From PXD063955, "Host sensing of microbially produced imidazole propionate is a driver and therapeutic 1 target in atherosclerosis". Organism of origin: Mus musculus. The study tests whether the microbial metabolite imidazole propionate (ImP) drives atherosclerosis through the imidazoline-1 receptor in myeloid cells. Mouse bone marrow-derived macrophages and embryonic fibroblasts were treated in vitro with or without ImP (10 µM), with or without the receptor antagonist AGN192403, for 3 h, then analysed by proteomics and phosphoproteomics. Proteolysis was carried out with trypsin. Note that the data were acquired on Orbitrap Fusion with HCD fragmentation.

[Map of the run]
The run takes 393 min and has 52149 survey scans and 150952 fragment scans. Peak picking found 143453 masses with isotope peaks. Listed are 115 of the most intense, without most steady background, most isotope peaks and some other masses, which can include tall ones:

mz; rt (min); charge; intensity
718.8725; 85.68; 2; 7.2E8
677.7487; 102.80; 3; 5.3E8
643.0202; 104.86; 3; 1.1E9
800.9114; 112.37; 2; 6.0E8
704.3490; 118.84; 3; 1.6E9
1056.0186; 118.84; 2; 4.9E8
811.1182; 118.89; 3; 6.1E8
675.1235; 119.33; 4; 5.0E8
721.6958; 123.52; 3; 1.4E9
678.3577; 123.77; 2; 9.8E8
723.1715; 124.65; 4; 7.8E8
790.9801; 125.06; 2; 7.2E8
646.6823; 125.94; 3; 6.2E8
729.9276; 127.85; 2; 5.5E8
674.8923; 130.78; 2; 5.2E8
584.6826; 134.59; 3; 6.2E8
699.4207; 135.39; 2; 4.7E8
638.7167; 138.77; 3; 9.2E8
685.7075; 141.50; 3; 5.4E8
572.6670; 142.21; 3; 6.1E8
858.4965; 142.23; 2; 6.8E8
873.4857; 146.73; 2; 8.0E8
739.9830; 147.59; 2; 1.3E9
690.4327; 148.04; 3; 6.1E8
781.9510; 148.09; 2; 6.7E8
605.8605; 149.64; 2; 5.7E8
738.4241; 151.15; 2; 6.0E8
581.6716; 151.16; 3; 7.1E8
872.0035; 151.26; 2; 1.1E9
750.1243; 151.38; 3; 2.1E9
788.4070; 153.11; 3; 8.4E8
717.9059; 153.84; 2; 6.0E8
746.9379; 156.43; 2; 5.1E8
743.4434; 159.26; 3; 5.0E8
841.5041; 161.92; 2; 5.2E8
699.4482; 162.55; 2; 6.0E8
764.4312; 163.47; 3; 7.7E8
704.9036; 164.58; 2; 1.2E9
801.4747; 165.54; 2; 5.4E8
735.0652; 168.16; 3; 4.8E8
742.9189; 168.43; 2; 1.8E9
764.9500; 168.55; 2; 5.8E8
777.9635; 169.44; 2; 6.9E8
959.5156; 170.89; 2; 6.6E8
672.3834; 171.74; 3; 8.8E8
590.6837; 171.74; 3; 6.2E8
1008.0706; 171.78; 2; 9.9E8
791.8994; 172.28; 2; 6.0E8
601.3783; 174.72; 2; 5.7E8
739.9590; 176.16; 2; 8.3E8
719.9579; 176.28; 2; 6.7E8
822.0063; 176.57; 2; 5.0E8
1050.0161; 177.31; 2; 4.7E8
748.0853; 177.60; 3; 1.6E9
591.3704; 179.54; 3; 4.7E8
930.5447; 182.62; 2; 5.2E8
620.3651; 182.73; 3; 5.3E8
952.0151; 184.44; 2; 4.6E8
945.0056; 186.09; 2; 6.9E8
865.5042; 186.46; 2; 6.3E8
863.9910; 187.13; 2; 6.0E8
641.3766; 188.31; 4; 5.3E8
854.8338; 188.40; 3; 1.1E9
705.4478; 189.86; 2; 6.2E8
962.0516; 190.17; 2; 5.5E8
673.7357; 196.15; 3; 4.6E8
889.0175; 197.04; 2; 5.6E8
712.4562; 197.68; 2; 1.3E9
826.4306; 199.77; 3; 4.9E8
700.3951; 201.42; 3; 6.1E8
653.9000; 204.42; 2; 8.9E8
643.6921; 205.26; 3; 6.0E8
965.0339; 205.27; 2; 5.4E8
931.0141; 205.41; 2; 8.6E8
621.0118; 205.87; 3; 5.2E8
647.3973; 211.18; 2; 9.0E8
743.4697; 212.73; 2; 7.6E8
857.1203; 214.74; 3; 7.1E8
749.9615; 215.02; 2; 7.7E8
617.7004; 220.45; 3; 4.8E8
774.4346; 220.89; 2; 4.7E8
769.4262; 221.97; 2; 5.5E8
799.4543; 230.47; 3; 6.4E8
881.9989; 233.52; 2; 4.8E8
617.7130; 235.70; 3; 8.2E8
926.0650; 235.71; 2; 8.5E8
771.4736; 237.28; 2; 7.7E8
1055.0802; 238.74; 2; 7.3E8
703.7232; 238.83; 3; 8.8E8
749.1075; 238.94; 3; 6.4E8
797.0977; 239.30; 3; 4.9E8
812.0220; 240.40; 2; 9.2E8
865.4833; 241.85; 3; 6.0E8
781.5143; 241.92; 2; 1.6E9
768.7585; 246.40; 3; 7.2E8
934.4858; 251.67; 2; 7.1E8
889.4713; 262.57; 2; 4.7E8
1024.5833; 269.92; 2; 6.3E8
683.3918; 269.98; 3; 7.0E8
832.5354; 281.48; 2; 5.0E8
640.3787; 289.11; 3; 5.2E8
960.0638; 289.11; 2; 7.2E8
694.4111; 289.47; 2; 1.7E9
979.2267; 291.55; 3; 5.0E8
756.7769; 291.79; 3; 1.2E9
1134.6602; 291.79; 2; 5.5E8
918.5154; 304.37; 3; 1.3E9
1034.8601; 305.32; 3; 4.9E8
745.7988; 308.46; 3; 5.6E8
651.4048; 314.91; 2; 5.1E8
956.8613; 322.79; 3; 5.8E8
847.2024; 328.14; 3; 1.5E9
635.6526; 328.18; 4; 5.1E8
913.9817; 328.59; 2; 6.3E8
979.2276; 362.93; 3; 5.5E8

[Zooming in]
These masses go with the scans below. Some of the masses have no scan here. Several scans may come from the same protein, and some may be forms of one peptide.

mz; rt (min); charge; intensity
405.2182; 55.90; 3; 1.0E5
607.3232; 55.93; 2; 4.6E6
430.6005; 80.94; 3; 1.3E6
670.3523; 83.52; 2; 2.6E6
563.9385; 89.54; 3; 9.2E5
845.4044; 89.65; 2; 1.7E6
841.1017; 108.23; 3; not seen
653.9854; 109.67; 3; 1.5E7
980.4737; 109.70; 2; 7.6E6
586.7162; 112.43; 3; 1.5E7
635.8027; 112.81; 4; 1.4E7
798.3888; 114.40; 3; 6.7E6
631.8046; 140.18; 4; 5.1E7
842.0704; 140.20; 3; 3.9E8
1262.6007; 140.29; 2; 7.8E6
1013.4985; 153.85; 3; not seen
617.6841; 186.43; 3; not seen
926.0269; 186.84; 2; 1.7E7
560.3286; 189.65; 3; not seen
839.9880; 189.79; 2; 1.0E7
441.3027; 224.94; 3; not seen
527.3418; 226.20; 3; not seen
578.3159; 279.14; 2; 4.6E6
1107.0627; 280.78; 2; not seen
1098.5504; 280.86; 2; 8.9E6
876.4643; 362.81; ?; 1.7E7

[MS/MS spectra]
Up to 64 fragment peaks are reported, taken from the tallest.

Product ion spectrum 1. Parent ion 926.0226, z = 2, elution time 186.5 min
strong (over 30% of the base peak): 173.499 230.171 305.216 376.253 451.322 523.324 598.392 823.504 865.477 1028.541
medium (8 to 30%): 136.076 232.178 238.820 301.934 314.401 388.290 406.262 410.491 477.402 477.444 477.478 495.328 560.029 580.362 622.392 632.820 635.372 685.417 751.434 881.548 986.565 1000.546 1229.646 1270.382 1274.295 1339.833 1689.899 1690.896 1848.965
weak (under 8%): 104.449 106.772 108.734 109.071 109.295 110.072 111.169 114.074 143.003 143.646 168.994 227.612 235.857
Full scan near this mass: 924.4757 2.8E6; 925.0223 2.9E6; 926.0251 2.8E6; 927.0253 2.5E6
Peptide: [TMTpro]-AFVENYPQFK[TMTpro]
Confidence in the match: 0.99
Protein: Vacuolar protein sorting-associated protein 45 (Vps45, P97390)
Fragment matches: 451.322 y1, 598.392 y2, 823.504 y4, 986.565 y5, 1229.646 y7, 376.253 b1, 523.324 b2, 622.392 b3, 751.434 b4, 865.477 b5, 1028.541 b6, 495.328 a2, 1000.546 a6, 136.076 imm. Y, 305.216 tag ion

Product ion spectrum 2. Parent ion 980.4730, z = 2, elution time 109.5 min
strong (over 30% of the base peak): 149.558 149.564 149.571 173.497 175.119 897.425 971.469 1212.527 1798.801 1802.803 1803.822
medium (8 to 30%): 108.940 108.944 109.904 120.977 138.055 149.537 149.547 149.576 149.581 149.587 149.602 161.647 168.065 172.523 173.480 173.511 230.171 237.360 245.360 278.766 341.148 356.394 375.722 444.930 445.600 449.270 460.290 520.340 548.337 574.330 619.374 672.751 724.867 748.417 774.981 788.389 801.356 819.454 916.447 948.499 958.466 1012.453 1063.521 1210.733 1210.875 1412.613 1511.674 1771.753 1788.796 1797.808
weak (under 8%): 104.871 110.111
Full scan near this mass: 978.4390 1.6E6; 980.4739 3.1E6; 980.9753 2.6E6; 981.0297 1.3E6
Peptide: [TMTpro]-GSVAEAEDC[Carbamidomethyl]YNTALR
Confidence in the match: 0.99
Protein: UDP-N-acetylglucosamine--peptide N-acetylglucosaminyltransferase 110 kDa subunit (Ogt, Q8CGY8)
Fragment matches: 175.119 y1, 460.290 y4, 574.330 y5, 897.425 y7, 1012.453 y8, 1212.527 y10, 1412.613 y12, 1511.674 y13, 449.270 b2, 548.337 b3, 619.374 b4, 748.417 b5, 819.454 b6, 948.499 b7, 1063.521 b8, 520.340 a3, 971.469 prec-H2O²⁺

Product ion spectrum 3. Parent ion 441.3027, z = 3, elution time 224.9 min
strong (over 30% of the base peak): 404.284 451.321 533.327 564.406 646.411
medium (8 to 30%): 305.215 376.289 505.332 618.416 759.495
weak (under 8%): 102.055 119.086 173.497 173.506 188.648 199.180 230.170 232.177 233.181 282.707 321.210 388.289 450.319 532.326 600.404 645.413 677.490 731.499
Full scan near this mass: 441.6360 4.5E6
Peptide: unknown

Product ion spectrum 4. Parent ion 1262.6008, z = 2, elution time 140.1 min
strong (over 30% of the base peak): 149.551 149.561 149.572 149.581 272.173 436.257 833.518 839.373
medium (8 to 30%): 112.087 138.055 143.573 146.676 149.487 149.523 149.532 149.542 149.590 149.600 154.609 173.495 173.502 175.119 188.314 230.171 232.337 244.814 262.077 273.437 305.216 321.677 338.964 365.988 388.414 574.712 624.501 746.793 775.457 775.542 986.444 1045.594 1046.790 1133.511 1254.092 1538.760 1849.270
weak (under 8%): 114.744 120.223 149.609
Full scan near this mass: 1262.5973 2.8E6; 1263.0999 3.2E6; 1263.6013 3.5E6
Peptide: [TMTpro]-MC[Carbamidomethyl]NEFFEGC[Carbamidomethyl]PDK[TMTpro]EPR
Confidence in the match: 0.99
Protein: Protein S100-A4 (S100a4, P07091)
Fragment matches: 175.119 y1, 272.173 y2, 833.518 y4, 1045.594 y6, 1538.760 y10, 436.257 b1, 839.373 b4, 986.444 b5, 1133.511 b6, 1254.092 prec-NH3²⁺, 112.087 imm. R-NH3, 305.216 tag ion

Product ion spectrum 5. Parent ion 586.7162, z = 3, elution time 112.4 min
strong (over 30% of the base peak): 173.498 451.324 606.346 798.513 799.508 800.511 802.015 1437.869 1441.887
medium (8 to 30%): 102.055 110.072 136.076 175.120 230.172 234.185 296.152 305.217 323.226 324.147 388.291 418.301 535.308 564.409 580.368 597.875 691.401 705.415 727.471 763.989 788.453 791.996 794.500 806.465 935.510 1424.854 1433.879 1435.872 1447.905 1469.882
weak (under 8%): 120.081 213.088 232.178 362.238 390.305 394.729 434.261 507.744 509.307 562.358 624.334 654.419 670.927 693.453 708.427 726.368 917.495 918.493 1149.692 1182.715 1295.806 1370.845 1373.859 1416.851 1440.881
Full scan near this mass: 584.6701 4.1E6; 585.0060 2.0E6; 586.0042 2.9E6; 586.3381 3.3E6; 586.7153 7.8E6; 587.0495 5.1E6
Peptide: [TMTpro]-LNK[TMTpro]TELK[TMTpro]
Confidence in the match: 0.90
Protein: Protein S100-A4 (S100a4, P07091)
Fragment matches: 451.324 y1, 564.409 y2, 693.453 y3, 794.500 y4, 670.927 y6²⁺, 418.301 b1, 597.875 b5²⁺, 654.419 b6²⁺, 390.305 a1, 102.055 imm. E, 305.217 tag ion
Probably co-isolated: [TMTpro]-TEAVTEIQEK[TMTpro] (3+, m/z 586.01): 535.308 b2, 580.368 y2, 606.346 b3, 705.415 b4, 708.427 y3, 806.465 b5, 935.510 b6

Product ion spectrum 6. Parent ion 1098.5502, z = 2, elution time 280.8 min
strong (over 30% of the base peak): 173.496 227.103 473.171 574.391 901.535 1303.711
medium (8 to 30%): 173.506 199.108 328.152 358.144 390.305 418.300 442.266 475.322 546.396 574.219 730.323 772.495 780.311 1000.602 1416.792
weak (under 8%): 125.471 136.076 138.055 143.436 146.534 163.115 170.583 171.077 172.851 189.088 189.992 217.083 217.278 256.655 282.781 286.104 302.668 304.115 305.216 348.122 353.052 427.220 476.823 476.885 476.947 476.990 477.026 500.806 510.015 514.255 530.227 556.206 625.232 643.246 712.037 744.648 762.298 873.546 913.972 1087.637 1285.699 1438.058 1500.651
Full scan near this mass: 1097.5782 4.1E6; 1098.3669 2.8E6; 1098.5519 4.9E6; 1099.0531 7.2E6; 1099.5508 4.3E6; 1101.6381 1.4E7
Peptide: [TMTpro]-LGVPTEVSTDIPEMDTST
Confidence in the match: 0.99
Protein: Zinc finger protein 593 (Znf593, Q9DB42)
Fragment matches: 780.311 y7, 418.300 b1, 475.322 b2, 574.391 b3, 772.495 b5, 901.535 b6, 1000.602 b7, 1087.637 b8, 1303.711 b10, 1416.792 b11, 189.088 y2-H2O, 762.298 y7-H2O, 1285.699 b10-H2O, 390.305 a1, 546.396 a3, 873.546 a6, 199.108 int(PT), 217.083 int(TD), 227.103 int(PE), 286.104 int(STD-H2O), 304.115 int(STD), 328.152 int(PTE), 348.122 int(MDT), 358.144 int(PEM), 427.220 int(VPTE), 473.171 int(PEMD), 514.255 int(PTEVS), 574.219 int(PEMDT), 305.216 tag ion

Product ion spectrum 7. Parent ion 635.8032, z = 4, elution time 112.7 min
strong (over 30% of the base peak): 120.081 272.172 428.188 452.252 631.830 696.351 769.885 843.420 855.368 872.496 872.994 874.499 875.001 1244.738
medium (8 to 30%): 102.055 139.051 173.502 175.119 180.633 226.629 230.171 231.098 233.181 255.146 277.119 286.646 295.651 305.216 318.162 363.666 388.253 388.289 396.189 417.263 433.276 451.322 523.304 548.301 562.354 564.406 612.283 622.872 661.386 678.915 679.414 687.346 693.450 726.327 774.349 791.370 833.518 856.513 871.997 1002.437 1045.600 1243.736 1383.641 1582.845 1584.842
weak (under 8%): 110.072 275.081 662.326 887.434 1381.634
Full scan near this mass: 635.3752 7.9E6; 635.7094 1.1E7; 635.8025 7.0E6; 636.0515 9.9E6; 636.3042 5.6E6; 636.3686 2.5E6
Relative to scan 4, this peptide measures about 16.00 Da heavier. Recurring here: that scan's y1, y2, y4 and y6. Shifted by that mass: scan 4's b1 to 452.252, b4 to 855.368, b5 to 1002.437.
Peptide: [TMTpro]-M[Oxidation]C[Carbamidomethyl]NEFFEGC[Carbamidomethyl]PDK[TMTpro]EPR
Confidence in the match: 0.99
Protein: Protein S100-A4 (S100a4, P07091)
Fragment matches: 175.119 y1, 272.172 y2, 833.518 y4, 417.263 y4²⁺, 1045.600 y6, 523.304 y6²⁺, 631.830 y8²⁺, 696.351 y9²⁺, 769.885 y10²⁺, 843.420 y11²⁺, 452.252 b1, 612.283 b2, 726.327 b3, 855.368 b4, 1002.437 b5, 255.146 y2-NH3, 687.346 y9-H2O²⁺, 662.326 b3-CH4SO, 791.370 b4-CH4SO, 275.081 int(C[Carbamidomethyl]N), 277.119 int(EF), 562.354 int(K[TMTpro]E), 102.055 imm. E, 120.081 imm. F, 305.216 tag ion

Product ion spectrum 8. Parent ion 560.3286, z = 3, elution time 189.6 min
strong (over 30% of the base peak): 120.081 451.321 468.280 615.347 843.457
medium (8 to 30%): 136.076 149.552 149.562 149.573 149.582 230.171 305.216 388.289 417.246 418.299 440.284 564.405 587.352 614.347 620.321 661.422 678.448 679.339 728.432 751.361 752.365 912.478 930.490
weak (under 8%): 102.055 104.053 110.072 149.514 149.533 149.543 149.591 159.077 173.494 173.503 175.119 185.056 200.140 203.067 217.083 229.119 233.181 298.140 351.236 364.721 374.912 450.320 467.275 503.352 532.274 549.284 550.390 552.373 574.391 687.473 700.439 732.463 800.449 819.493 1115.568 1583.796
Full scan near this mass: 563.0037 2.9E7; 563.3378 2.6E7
Peptide: [TMTpro]-YFIDSANLK[TMTpro]
Confidence in the match: 0.99
Protein: Zinc finger protein 593 (Znf593, Q9DB42)
Fragment matches: 451.321 y1, 564.405 y2, 678.448 y3, 468.280 b1, 615.347 b2, 728.432 b3, 843.457 b4, 930.490 b5, 1115.568 b7, 661.422 y3-NH3, 732.463 y4-NH3, 819.493 y5-NH3, 467.275 y6-H2O²⁺, 912.478 b5-H2O, 440.284 a1, 587.352 a2, 700.439 a3, 159.077 int(SA), 185.056 int(DS-H2O), 203.067 int(DS), 229.119 int(ID), 120.081 imm. F, 136.076 imm. Y, 305.216 tag ion

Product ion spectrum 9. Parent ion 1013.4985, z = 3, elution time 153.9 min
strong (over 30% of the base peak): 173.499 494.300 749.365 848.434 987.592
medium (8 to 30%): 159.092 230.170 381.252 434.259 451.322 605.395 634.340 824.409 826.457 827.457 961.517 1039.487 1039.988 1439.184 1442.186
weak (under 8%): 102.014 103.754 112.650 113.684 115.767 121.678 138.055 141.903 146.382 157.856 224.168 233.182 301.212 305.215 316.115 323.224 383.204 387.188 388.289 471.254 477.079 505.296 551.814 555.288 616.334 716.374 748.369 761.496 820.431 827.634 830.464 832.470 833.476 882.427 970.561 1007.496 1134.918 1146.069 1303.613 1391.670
Peptide: [TMTpro]-EAEDVIWEDSEAEEDPERPGK[TMTpro]
Confidence in the match: 0.99
Protein: Ribonuclease H2 subunit A (Rnaseh2a, Q9CWY8)
Fragment matches: 451.322 y1, 605.395 y3, 761.496 y4, 381.252 y4²⁺, 987.592 y6, 494.300 y6²⁺, 551.814 y7²⁺, 616.334 y8²⁺, 716.374 y10²⁺, 824.409 y12²⁺, 1039.487 y15²⁺, 434.259 b1, 505.296 b2, 634.340 b3, 749.365 b4, 848.434 b5, 961.517 b6, 1391.670 b9, 970.561 y6-NH3, 1007.496 prec-H2O³⁺, 316.115 int(AED), 383.204 int(PER), 159.092 imm. W, 305.215 tag ion, 1039.988 y15²⁺ M+1

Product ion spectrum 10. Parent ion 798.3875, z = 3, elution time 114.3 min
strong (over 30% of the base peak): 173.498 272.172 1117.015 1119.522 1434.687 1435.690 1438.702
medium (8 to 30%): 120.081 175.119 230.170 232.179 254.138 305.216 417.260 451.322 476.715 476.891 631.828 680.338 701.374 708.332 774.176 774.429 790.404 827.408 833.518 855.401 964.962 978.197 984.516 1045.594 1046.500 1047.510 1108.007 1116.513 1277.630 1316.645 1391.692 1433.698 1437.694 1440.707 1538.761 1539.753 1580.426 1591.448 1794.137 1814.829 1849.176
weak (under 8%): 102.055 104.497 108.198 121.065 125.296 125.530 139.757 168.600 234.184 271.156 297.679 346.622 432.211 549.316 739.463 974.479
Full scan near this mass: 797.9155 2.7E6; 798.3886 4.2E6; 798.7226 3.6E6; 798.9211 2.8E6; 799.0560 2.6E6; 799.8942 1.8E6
Compared with scan 4, this peptide measures about 131.05 Da lighter. Recurring here: scan 4's y1, y2, y4, y6 and y10. Moved by the same mass: scan 4's b4 to 708.332 (b3 here), b5 to 855.401 (b4 here).
Peptide: [TMTpro]-C[Carbamidomethyl]NEFFEGC[Carbamidomethyl]PDK[TMTpro]EPR
Confidence in the match: 0.99
Protein: Protein S100-A4 (S100a4, P07091)
Fragment matches: 175.119 y1, 272.172 y2, 833.518 y4, 417.260 y4²⁺, 1045.594 y6, 631.828 y8²⁺, 1391.692 y9, 1538.761 y10, 964.962 y13²⁺, 708.332 b3, 855.401 b4, 680.338 a3, 827.408 a4, 774.429 int(PDK[TMTpro]E), 102.055 imm. E, 120.081 imm. F, 305.216 tag ion, 1539.753 y10 M+1

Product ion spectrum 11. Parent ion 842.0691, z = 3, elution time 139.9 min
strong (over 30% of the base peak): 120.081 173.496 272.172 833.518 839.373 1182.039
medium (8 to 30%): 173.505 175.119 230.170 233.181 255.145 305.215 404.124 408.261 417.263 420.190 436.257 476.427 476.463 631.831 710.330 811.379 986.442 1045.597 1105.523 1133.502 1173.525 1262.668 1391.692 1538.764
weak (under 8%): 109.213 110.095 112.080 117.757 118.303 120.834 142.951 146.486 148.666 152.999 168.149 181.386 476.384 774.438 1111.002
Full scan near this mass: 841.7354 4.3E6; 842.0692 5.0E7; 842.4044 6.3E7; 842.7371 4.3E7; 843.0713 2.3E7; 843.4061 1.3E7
The same neutral mass as scan 4, at another charge and at about the same time. Recurring here: that scan's b4, b5, b6, y1, y2, y4, y6 and y10.
Peptide: [TMTpro]-MC[Carbamidomethyl]NEFFEGC[Carbamidomethyl]PDK[TMTpro]EPR
Confidence in the match: 0.99
Protein: Protein S100-A4 (S100a4, P07091)
Fragment matches: 175.119 y1, 272.172 y2, 833.518 y4, 417.263 y4²⁺, 1045.597 y6, 631.831 y8²⁺, 1391.692 y9, 1538.764 y10, 436.257 b1, 710.330 b3, 839.373 b4, 986.442 b5, 1133.502 b6, 255.145 y2-NH3, 408.261 a1, 811.379 a4, 1105.523 a6, 404.124 int(C[Carbamidomethyl]NE), 774.438 int(PDK[TMTpro]E), 120.081 imm. F, 305.215 tag ion

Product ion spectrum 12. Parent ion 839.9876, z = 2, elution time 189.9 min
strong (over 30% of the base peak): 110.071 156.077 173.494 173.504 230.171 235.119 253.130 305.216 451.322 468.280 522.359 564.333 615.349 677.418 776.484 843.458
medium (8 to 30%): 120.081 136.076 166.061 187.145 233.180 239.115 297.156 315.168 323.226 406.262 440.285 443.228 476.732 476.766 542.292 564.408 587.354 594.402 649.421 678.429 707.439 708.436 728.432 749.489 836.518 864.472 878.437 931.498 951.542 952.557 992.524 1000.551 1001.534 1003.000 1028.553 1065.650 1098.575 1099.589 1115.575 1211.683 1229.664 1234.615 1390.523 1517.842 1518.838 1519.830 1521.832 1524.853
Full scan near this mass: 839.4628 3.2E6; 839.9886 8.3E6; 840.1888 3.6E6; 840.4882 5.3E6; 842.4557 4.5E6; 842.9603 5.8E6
The same neutral mass as scan 8, at another charge and at about the same time. The peaks in common include scan 8's b1, b2, b3, b4, b7, y1 and y2.
Peptide: [TMTpro]-YFIDSANLK[TMTpro]
Confidence in the match: 0.99
Protein: Zinc finger protein 593 (Znf593, Q9DB42)
Fragment matches: 451.322 y1, 564.408 y2, 749.489 y4, 836.518 y5, 951.542 y6, 1211.683 y8, 468.280 b1, 615.349 b2, 728.432 b3, 843.458 b4, 1001.534 b6, 1115.575 b7, 440.285 a1, 587.354 a2, 120.081 imm. F, 136.076 imm. Y, 305.216 tag ion

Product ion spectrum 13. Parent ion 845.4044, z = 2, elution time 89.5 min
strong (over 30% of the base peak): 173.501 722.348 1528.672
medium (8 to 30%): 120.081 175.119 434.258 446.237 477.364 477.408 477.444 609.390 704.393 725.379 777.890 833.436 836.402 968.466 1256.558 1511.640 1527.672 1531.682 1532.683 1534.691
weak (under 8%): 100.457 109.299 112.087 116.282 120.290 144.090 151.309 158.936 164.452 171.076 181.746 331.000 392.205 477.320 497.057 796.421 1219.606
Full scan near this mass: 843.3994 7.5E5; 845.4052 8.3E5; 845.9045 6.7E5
Peptide: [TMTpro]-EYQAGDFEAAER
Confidence in the match: 0.99
Protein: UDP-N-acetylglucosamine--peptide N-acetylglucosaminyltransferase 110 kDa subunit (Ogt, Q8CGY8)
Fragment matches: 175.119 y1, 446.237 y4, 722.348 y6, 1256.558 y11, 434.258 b1, 725.379 b3, 796.421 b4, 968.466 b6, 836.402 prec-H2O²⁺, 112.087 imm. R-NH3, 120.081 imm. F

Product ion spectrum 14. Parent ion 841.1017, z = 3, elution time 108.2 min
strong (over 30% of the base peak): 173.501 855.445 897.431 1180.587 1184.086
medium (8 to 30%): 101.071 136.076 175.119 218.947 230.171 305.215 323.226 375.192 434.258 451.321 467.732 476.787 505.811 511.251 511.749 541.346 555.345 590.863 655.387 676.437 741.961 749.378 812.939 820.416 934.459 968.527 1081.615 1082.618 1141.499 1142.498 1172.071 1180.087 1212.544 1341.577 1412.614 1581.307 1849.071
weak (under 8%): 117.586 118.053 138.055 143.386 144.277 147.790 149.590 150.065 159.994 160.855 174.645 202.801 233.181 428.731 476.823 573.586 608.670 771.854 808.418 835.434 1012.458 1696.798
Relative to scan 2, this peptide measures about 561.35 Da heavier. Recurring here: that scan's y1, y7, y8, y10 and y12.
Peptide: [TMTpro]-EK[TMTpro]GSVAEAEDC[Carbamidomethyl]YNTALR
Confidence in the match: 0.99
Protein: UDP-N-acetylglucosamine--peptide N-acetylglucosaminyltransferase 110 kDa subunit (Ogt, Q8CGY8)
Fragment matches: 175.119 y1, 897.431 y7, 1012.458 y8, 1141.499 y9, 1212.544 y10, 1341.577 y11, 1412.614 y12, 434.258 b1, 505.811 b4²⁺, 555.345 b5²⁺, 590.863 b6²⁺, 655.387 b7²⁺, 812.939 b10²⁺, 835.434 prec-NH3³⁺, 676.437 int(K[TMTpro]GSV), 136.076 imm. Y, 305.215 tag ion, 1142.498 y9 M+1

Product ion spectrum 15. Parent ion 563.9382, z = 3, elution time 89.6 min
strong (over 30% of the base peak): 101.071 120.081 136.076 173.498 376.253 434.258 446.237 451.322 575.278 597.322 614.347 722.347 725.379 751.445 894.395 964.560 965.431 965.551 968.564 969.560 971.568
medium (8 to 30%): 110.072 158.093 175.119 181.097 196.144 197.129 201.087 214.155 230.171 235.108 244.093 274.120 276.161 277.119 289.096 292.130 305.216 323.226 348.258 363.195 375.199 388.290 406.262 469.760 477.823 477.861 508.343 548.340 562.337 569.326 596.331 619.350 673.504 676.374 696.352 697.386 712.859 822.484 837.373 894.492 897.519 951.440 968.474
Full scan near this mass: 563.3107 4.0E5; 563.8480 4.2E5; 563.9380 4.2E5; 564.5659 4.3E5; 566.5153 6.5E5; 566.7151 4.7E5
The same neutral mass as scan 13, in a different charge state and at about the same time. The peaks in common include scan 13's b1, b3, y1, y4 and y6.
Peptide: [TMTpro]-EYQAGDFEAAER
Confidence in the match: 0.99
Protein: UDP-N-acetylglucosamine--peptide N-acetylglucosaminyltransferase 110 kDa subunit (Ogt, Q8CGY8)
Fragment matches: 175.119 y1, 375.199 y3, 446.237 y4, 575.278 y5, 722.347 y6, 837.373 y7, 894.395 y8, 965.431 y9, 434.258 b1, 597.322 b2, 725.379 b3, 158.093 y1-NH3, 951.440 b6-NH3, 406.262 a1, 569.326 a2, 697.386 a3, 201.087 int(EA), 244.093 int(AGD), 277.119 int(FE), 292.130 int(YQ), 101.071 imm. Q, 120.081 imm. F, 136.076 imm. Y, 305.216 tag ion

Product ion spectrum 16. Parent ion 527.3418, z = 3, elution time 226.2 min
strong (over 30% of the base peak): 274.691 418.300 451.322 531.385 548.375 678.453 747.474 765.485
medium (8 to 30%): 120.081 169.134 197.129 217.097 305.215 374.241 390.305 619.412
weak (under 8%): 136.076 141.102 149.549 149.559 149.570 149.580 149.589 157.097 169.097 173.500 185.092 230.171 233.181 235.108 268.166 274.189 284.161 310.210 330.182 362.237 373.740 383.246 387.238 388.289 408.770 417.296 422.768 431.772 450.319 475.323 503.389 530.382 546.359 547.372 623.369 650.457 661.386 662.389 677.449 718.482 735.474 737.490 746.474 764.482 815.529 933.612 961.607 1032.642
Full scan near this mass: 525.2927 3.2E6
Peptide: [TMTpro]-IIFSPVAPK[TMTpro]
Confidence in the match: 0.99
Protein: UDP-N-acetylglucosamine--peptide N-acetylglucosaminyltransferase 110 kDa subunit (Ogt, Q8CGY8)
Fragment matches: 451.322 y1, 548.375 y2, 274.691 y2²⁺, 619.412 y3, 310.210 y3²⁺, 718.482 y4, 815.529 y5, 418.300 b1, 531.385 b2, 678.453 b3, 765.485 b4, 961.607 b6, 1032.642 b7, 747.474 b4-H2O, 390.305 a1, 503.389 a2, 650.457 a3, 737.490 a4, 933.612 a6, 141.102 int(AP-CO), 157.097 int(SP-CO), 169.097 int(AP), 169.134 int(PV-CO), 185.092 int(SP), 197.129 int(PV), 217.097 int(FS-H2O), 235.108 int(FS), 268.166 int(PVA), 284.161 int(SPV), 120.081 imm. F, 305.215 tag ion

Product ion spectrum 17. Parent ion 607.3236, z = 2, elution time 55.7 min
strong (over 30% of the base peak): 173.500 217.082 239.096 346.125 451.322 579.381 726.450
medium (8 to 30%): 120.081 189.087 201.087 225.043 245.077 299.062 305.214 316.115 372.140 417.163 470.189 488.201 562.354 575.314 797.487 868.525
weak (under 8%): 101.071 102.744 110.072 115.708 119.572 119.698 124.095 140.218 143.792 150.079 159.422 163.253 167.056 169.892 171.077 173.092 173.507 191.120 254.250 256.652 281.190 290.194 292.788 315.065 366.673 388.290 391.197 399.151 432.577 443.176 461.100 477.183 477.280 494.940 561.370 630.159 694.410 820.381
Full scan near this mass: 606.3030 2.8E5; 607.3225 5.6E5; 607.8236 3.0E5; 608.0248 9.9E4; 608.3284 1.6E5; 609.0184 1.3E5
Peptide: TDEAAFQK[TMTpro]
Confidence in the match: 0.99
Protein: Protein S100-A4 (S100a4, P07091)
Fragment matches: 451.322 y1, 579.381 y2, 726.450 y3, 797.487 y4, 868.525 y5, 217.082 b2, 346.125 b3, 417.163 b4, 488.201 b5, 561.370 y2-H2O, 562.354 y2-NH3, 399.151 b4-H2O, 470.189 b5-H2O, 189.087 a2, 173.092 int(EA-CO), 201.087 int(EA), 245.077 int(DE), 316.115 int(DEA), 101.071 imm. Q, 120.081 imm. F, 305.214 tag ion

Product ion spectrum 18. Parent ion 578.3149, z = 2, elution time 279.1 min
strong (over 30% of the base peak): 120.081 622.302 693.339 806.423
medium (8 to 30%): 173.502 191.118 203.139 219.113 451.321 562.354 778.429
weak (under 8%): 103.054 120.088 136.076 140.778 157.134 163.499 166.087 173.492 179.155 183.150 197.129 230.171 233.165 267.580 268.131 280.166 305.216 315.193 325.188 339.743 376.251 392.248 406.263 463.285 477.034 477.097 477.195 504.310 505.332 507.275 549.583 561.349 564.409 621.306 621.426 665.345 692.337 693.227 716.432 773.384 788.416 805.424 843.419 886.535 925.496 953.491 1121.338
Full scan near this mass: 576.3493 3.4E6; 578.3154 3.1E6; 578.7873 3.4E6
Peptide: [TMTpro]-SDDALFAL
Confidence in the match: 0.99
Protein: TOM1-like protein 2 (Tom1l2, Q5SRX1)
Fragment matches: 203.139 y2, 392.248 b1, 507.275 b2, 622.302 b3, 693.339 b4, 806.423 b5, 953.491 b6, 788.416 b5-H2O, 665.345 a4, 778.429 a5, 925.496 a6, 191.118 int(FA-CO), 219.113 int(FA), 120.081 imm. F, 305.216 tag ion

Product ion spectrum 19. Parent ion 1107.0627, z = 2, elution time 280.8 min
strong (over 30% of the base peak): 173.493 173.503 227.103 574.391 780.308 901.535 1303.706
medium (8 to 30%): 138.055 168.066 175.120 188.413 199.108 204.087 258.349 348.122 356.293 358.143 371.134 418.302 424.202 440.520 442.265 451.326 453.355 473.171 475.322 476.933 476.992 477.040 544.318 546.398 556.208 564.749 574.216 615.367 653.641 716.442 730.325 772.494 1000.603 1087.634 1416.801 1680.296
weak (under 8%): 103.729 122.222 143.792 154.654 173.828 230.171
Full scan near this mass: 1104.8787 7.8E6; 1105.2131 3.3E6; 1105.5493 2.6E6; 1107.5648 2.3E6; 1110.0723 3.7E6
Peptide: [TMTpro]-LGVPTEVSTDIPEM[Oxidation]DTST selected as M+1
Confidence in the match: 0.85
Protein: Zinc finger protein 593 (Znf593, Q9DB42)
Fragment matches: 418.302 b1, 475.322 b2, 574.391 b3, 772.494 b5, 901.535 b6, 1000.603 b7, 1087.634 b8, 1303.706 b10, 1416.801 b11, 546.398 a3

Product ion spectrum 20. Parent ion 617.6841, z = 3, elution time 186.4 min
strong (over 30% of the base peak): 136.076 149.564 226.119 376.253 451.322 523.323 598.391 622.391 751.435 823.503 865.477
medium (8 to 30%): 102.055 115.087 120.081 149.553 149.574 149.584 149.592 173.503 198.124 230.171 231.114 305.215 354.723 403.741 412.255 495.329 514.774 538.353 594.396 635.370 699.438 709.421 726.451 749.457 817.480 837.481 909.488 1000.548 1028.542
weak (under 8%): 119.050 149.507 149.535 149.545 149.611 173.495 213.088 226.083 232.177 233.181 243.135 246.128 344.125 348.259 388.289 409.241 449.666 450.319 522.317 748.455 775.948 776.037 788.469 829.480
Same neutral mass as scan 1, in a different charge state and at about the same time. Recurring here: that scan's b2, b3, b4, b5, b6, y1, y2 and y4.
Peptide: [TMTpro]-AFVENYPQFK[TMTpro]
Confidence in the match: 0.99
Protein: Vacuolar protein sorting-associated protein 45 (Vps45, P97390)
Fragment matches: 451.322 y1, 598.391 y2, 726.451 y3, 823.503 y4, 412.255 y4²⁺, 376.253 b1, 523.323 b2, 622.391 b3, 751.435 b4, 865.477 b5, 1028.542 b6, 709.421 y3-NH3, 403.741 y4-NH3²⁺, 348.259 a1, 495.329 a2, 594.396 a3, 837.481 a5, 1000.548 a6, 198.124 int(PQ-CO), 226.119 int(PQ), 102.055 imm. E, 120.081 imm. F, 136.076 imm. Y, 305.215 tag ion

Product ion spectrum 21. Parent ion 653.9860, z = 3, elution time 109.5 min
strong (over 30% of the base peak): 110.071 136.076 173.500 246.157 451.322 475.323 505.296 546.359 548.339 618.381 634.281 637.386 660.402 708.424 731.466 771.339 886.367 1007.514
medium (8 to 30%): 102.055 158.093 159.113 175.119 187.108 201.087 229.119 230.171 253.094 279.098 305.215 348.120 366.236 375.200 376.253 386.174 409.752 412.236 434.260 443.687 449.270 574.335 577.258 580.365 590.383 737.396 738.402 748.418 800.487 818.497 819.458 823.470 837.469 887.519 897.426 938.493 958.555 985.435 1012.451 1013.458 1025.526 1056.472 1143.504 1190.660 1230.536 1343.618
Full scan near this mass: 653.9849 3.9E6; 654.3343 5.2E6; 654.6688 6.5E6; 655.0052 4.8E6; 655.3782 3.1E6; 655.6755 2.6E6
Same neutral mass as scan 2, at another charge and at about the same time. Shared peaks include scan 2's b2, b3, b5, b6, y1, y5, y7 and y8.
Peptide: [TMTpro]-GSVAEAEDC[Carbamidomethyl]YNTALR
Confidence in the match: 0.99
Protein: UDP-N-acetylglucosamine--peptide N-acetylglucosaminyltransferase 110 kDa subunit (Ogt, Q8CGY8)
Fragment matches: 175.119 y1, 574.335 y5, 737.396 y6, 897.426 y7, 1012.451 y8, 449.270 b2, 548.339 b3, 748.418 b5, 819.458 b6, 158.093 y1-NH3, 102.055 imm. E, 136.076 imm. Y, 305.215 tag ion
Probably co-isolated: [TMTpro]-EALLSSAVDHGSDEAR (3+, m/z 654.34): 246.157 y2, 375.200 y3, 505.296 b2, 577.258 y5, 618.381 b3, 634.281 y6, 731.466 b4, 771.339 y7, 818.497 b5, 886.367 y8, 985.435 y9, 1056.472 y10, 1143.504 y11, 1190.660 b9, 1230.536 y12, 1343.618 y13

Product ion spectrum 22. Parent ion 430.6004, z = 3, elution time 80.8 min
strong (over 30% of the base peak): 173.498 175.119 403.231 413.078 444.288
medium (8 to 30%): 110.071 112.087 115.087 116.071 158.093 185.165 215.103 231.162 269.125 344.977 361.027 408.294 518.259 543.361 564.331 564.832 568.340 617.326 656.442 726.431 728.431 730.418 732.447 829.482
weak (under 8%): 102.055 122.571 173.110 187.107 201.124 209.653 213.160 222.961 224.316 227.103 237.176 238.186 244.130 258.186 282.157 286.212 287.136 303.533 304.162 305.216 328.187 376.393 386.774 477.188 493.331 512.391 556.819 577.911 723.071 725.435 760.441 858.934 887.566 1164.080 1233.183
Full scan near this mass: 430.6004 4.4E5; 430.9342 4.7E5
Peptide: [TMTpro]-RVLVDVER
Confidence in the match: 0.99
Protein: U1 small nuclear ribonucleoprotein 70 kDa (Snrnp70, Q62376)
Fragment matches: 175.119 y1, 304.162 y2, 403.231 y3, 518.259 y4, 617.326 y5, 730.418 y6, 829.482 y7, 231.162 b1²⁺, 386.774 b4²⁺, 887.566 b5, 444.288 b5²⁺, 158.093 y1-NH3, 287.136 y2-NH3, 543.361 b2-NH3, 656.442 b3-NH3, 185.165 int(VL-CO), 187.107 int(VD-CO), 213.160 int(VL), 215.103 int(VD), 328.187 int(LVD), 102.055 imm. E, 112.087 imm. R-NH3, 305.216 tag ion

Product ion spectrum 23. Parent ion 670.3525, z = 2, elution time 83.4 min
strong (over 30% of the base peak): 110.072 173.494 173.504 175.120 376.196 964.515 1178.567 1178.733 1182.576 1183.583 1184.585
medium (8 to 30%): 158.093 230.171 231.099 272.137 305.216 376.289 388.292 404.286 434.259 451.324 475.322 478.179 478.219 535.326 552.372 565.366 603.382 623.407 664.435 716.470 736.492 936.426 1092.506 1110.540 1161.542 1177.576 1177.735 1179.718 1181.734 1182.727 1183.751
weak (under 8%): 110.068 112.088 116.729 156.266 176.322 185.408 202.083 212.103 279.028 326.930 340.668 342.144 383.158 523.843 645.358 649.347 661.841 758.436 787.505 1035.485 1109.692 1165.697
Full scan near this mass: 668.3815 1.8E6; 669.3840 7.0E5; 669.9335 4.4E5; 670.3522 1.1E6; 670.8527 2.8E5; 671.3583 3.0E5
Peptide: unidentified

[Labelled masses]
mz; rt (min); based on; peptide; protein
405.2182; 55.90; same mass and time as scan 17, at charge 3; TDEAAFQK[TMTpro]; S100a4
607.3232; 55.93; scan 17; TDEAAFQK[TMTpro]; S100a4
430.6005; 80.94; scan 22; [TMTpro]-RVLVDVER; Snrnp70
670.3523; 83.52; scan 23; not assigned; -
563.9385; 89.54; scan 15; [TMTpro]-EYQAGDFEAAER; Ogt
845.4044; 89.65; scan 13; [TMTpro]-EYQAGDFEAAER; Ogt
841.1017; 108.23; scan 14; [TMTpro]-EK[TMTpro]GSVAEAEDC[Carbamidomethyl]YNTALR; Ogt
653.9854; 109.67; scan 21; [TMTpro]-GSVAEAEDC[Carbamidomethyl]YNTALR; Ogt
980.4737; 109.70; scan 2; [TMTpro]-GSVAEAEDC[Carbamidomethyl]YNTALR; Ogt
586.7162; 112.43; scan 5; [TMTpro]-LNK[TMTpro]TELK[TMTpro]; S100a4
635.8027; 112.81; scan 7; [TMTpro]-M[Oxidation]C[Carbamidomethyl]NEFFEGC[Carbamidomethyl]PDK[TMTpro]EPR; S100a4
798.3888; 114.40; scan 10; [TMTpro]-C[Carbamidomethyl]NEFFEGC[Carbamidomethyl]PDK[TMTpro]EPR; S100a4
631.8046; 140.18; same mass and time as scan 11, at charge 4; [TMTpro]-MC[Carbamidomethyl]NEFFEGC[Carbamidomethyl]PDK[TMTpro]EPR; S100a4
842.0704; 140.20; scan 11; [TMTpro]-MC[Carbamidomethyl]NEFFEGC[Carbamidomethyl]PDK[TMTpro]EPR; S100a4
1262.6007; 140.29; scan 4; [TMTpro]-MC[Carbamidomethyl]NEFFEGC[Carbamidomethyl]PDK[TMTpro]EPR; S100a4
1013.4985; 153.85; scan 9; [TMTpro]-EAEDVIWEDSEAEEDPERPGK[TMTpro]; Rnaseh2a
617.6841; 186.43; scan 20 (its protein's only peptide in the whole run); [TMTpro]-AFVENYPQFK[TMTpro]; Vps45 (rests on one peptide)
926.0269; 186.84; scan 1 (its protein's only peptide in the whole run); [TMTpro]-AFVENYPQFK[TMTpro]; Vps45 (rests on one peptide)
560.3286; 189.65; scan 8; [TMTpro]-YFIDSANLK[TMTpro]; Znf593
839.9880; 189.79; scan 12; [TMTpro]-YFIDSANLK[TMTpro]; Znf593
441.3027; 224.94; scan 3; not assigned; -
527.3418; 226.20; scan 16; [TMTpro]-IIFSPVAPK[TMTpro]; Ogt
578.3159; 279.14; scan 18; [TMTpro]-SDDALFAL; Tom1l2
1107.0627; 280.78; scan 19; [TMTpro]-LGVPTEVSTDIPEM[Oxidation]DTST selected as M+1; Znf593
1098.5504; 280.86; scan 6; [TMTpro]-LGVPTEVSTDIPEMDTST; Znf593
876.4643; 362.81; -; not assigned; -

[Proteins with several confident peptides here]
- Scans 2, 13, 14, 15, 16 and 21: 4 peptides of UDP-N-acetylglucosamine--peptide N-acetylglucosaminyltransferase 110 kDa subunit (Ogt, Q8CGY8). These scans cover residues 31-42, 305-321 and 900-908 of its 1046 residues.
- Scans 4, 5, 7, 10, 11 and 17: 4 peptides of Protein S100-A4 (S100a4, P07091). These scans cover residues 29-35, 50-57 and 85-99 of its 101 residues.
- Scans 6, 8, 12 and 19: 2 peptides of Zinc finger protein 593 (Znf593, Q9DB42). These scans cover residues 69-77 and 117-134 of its 134 residues.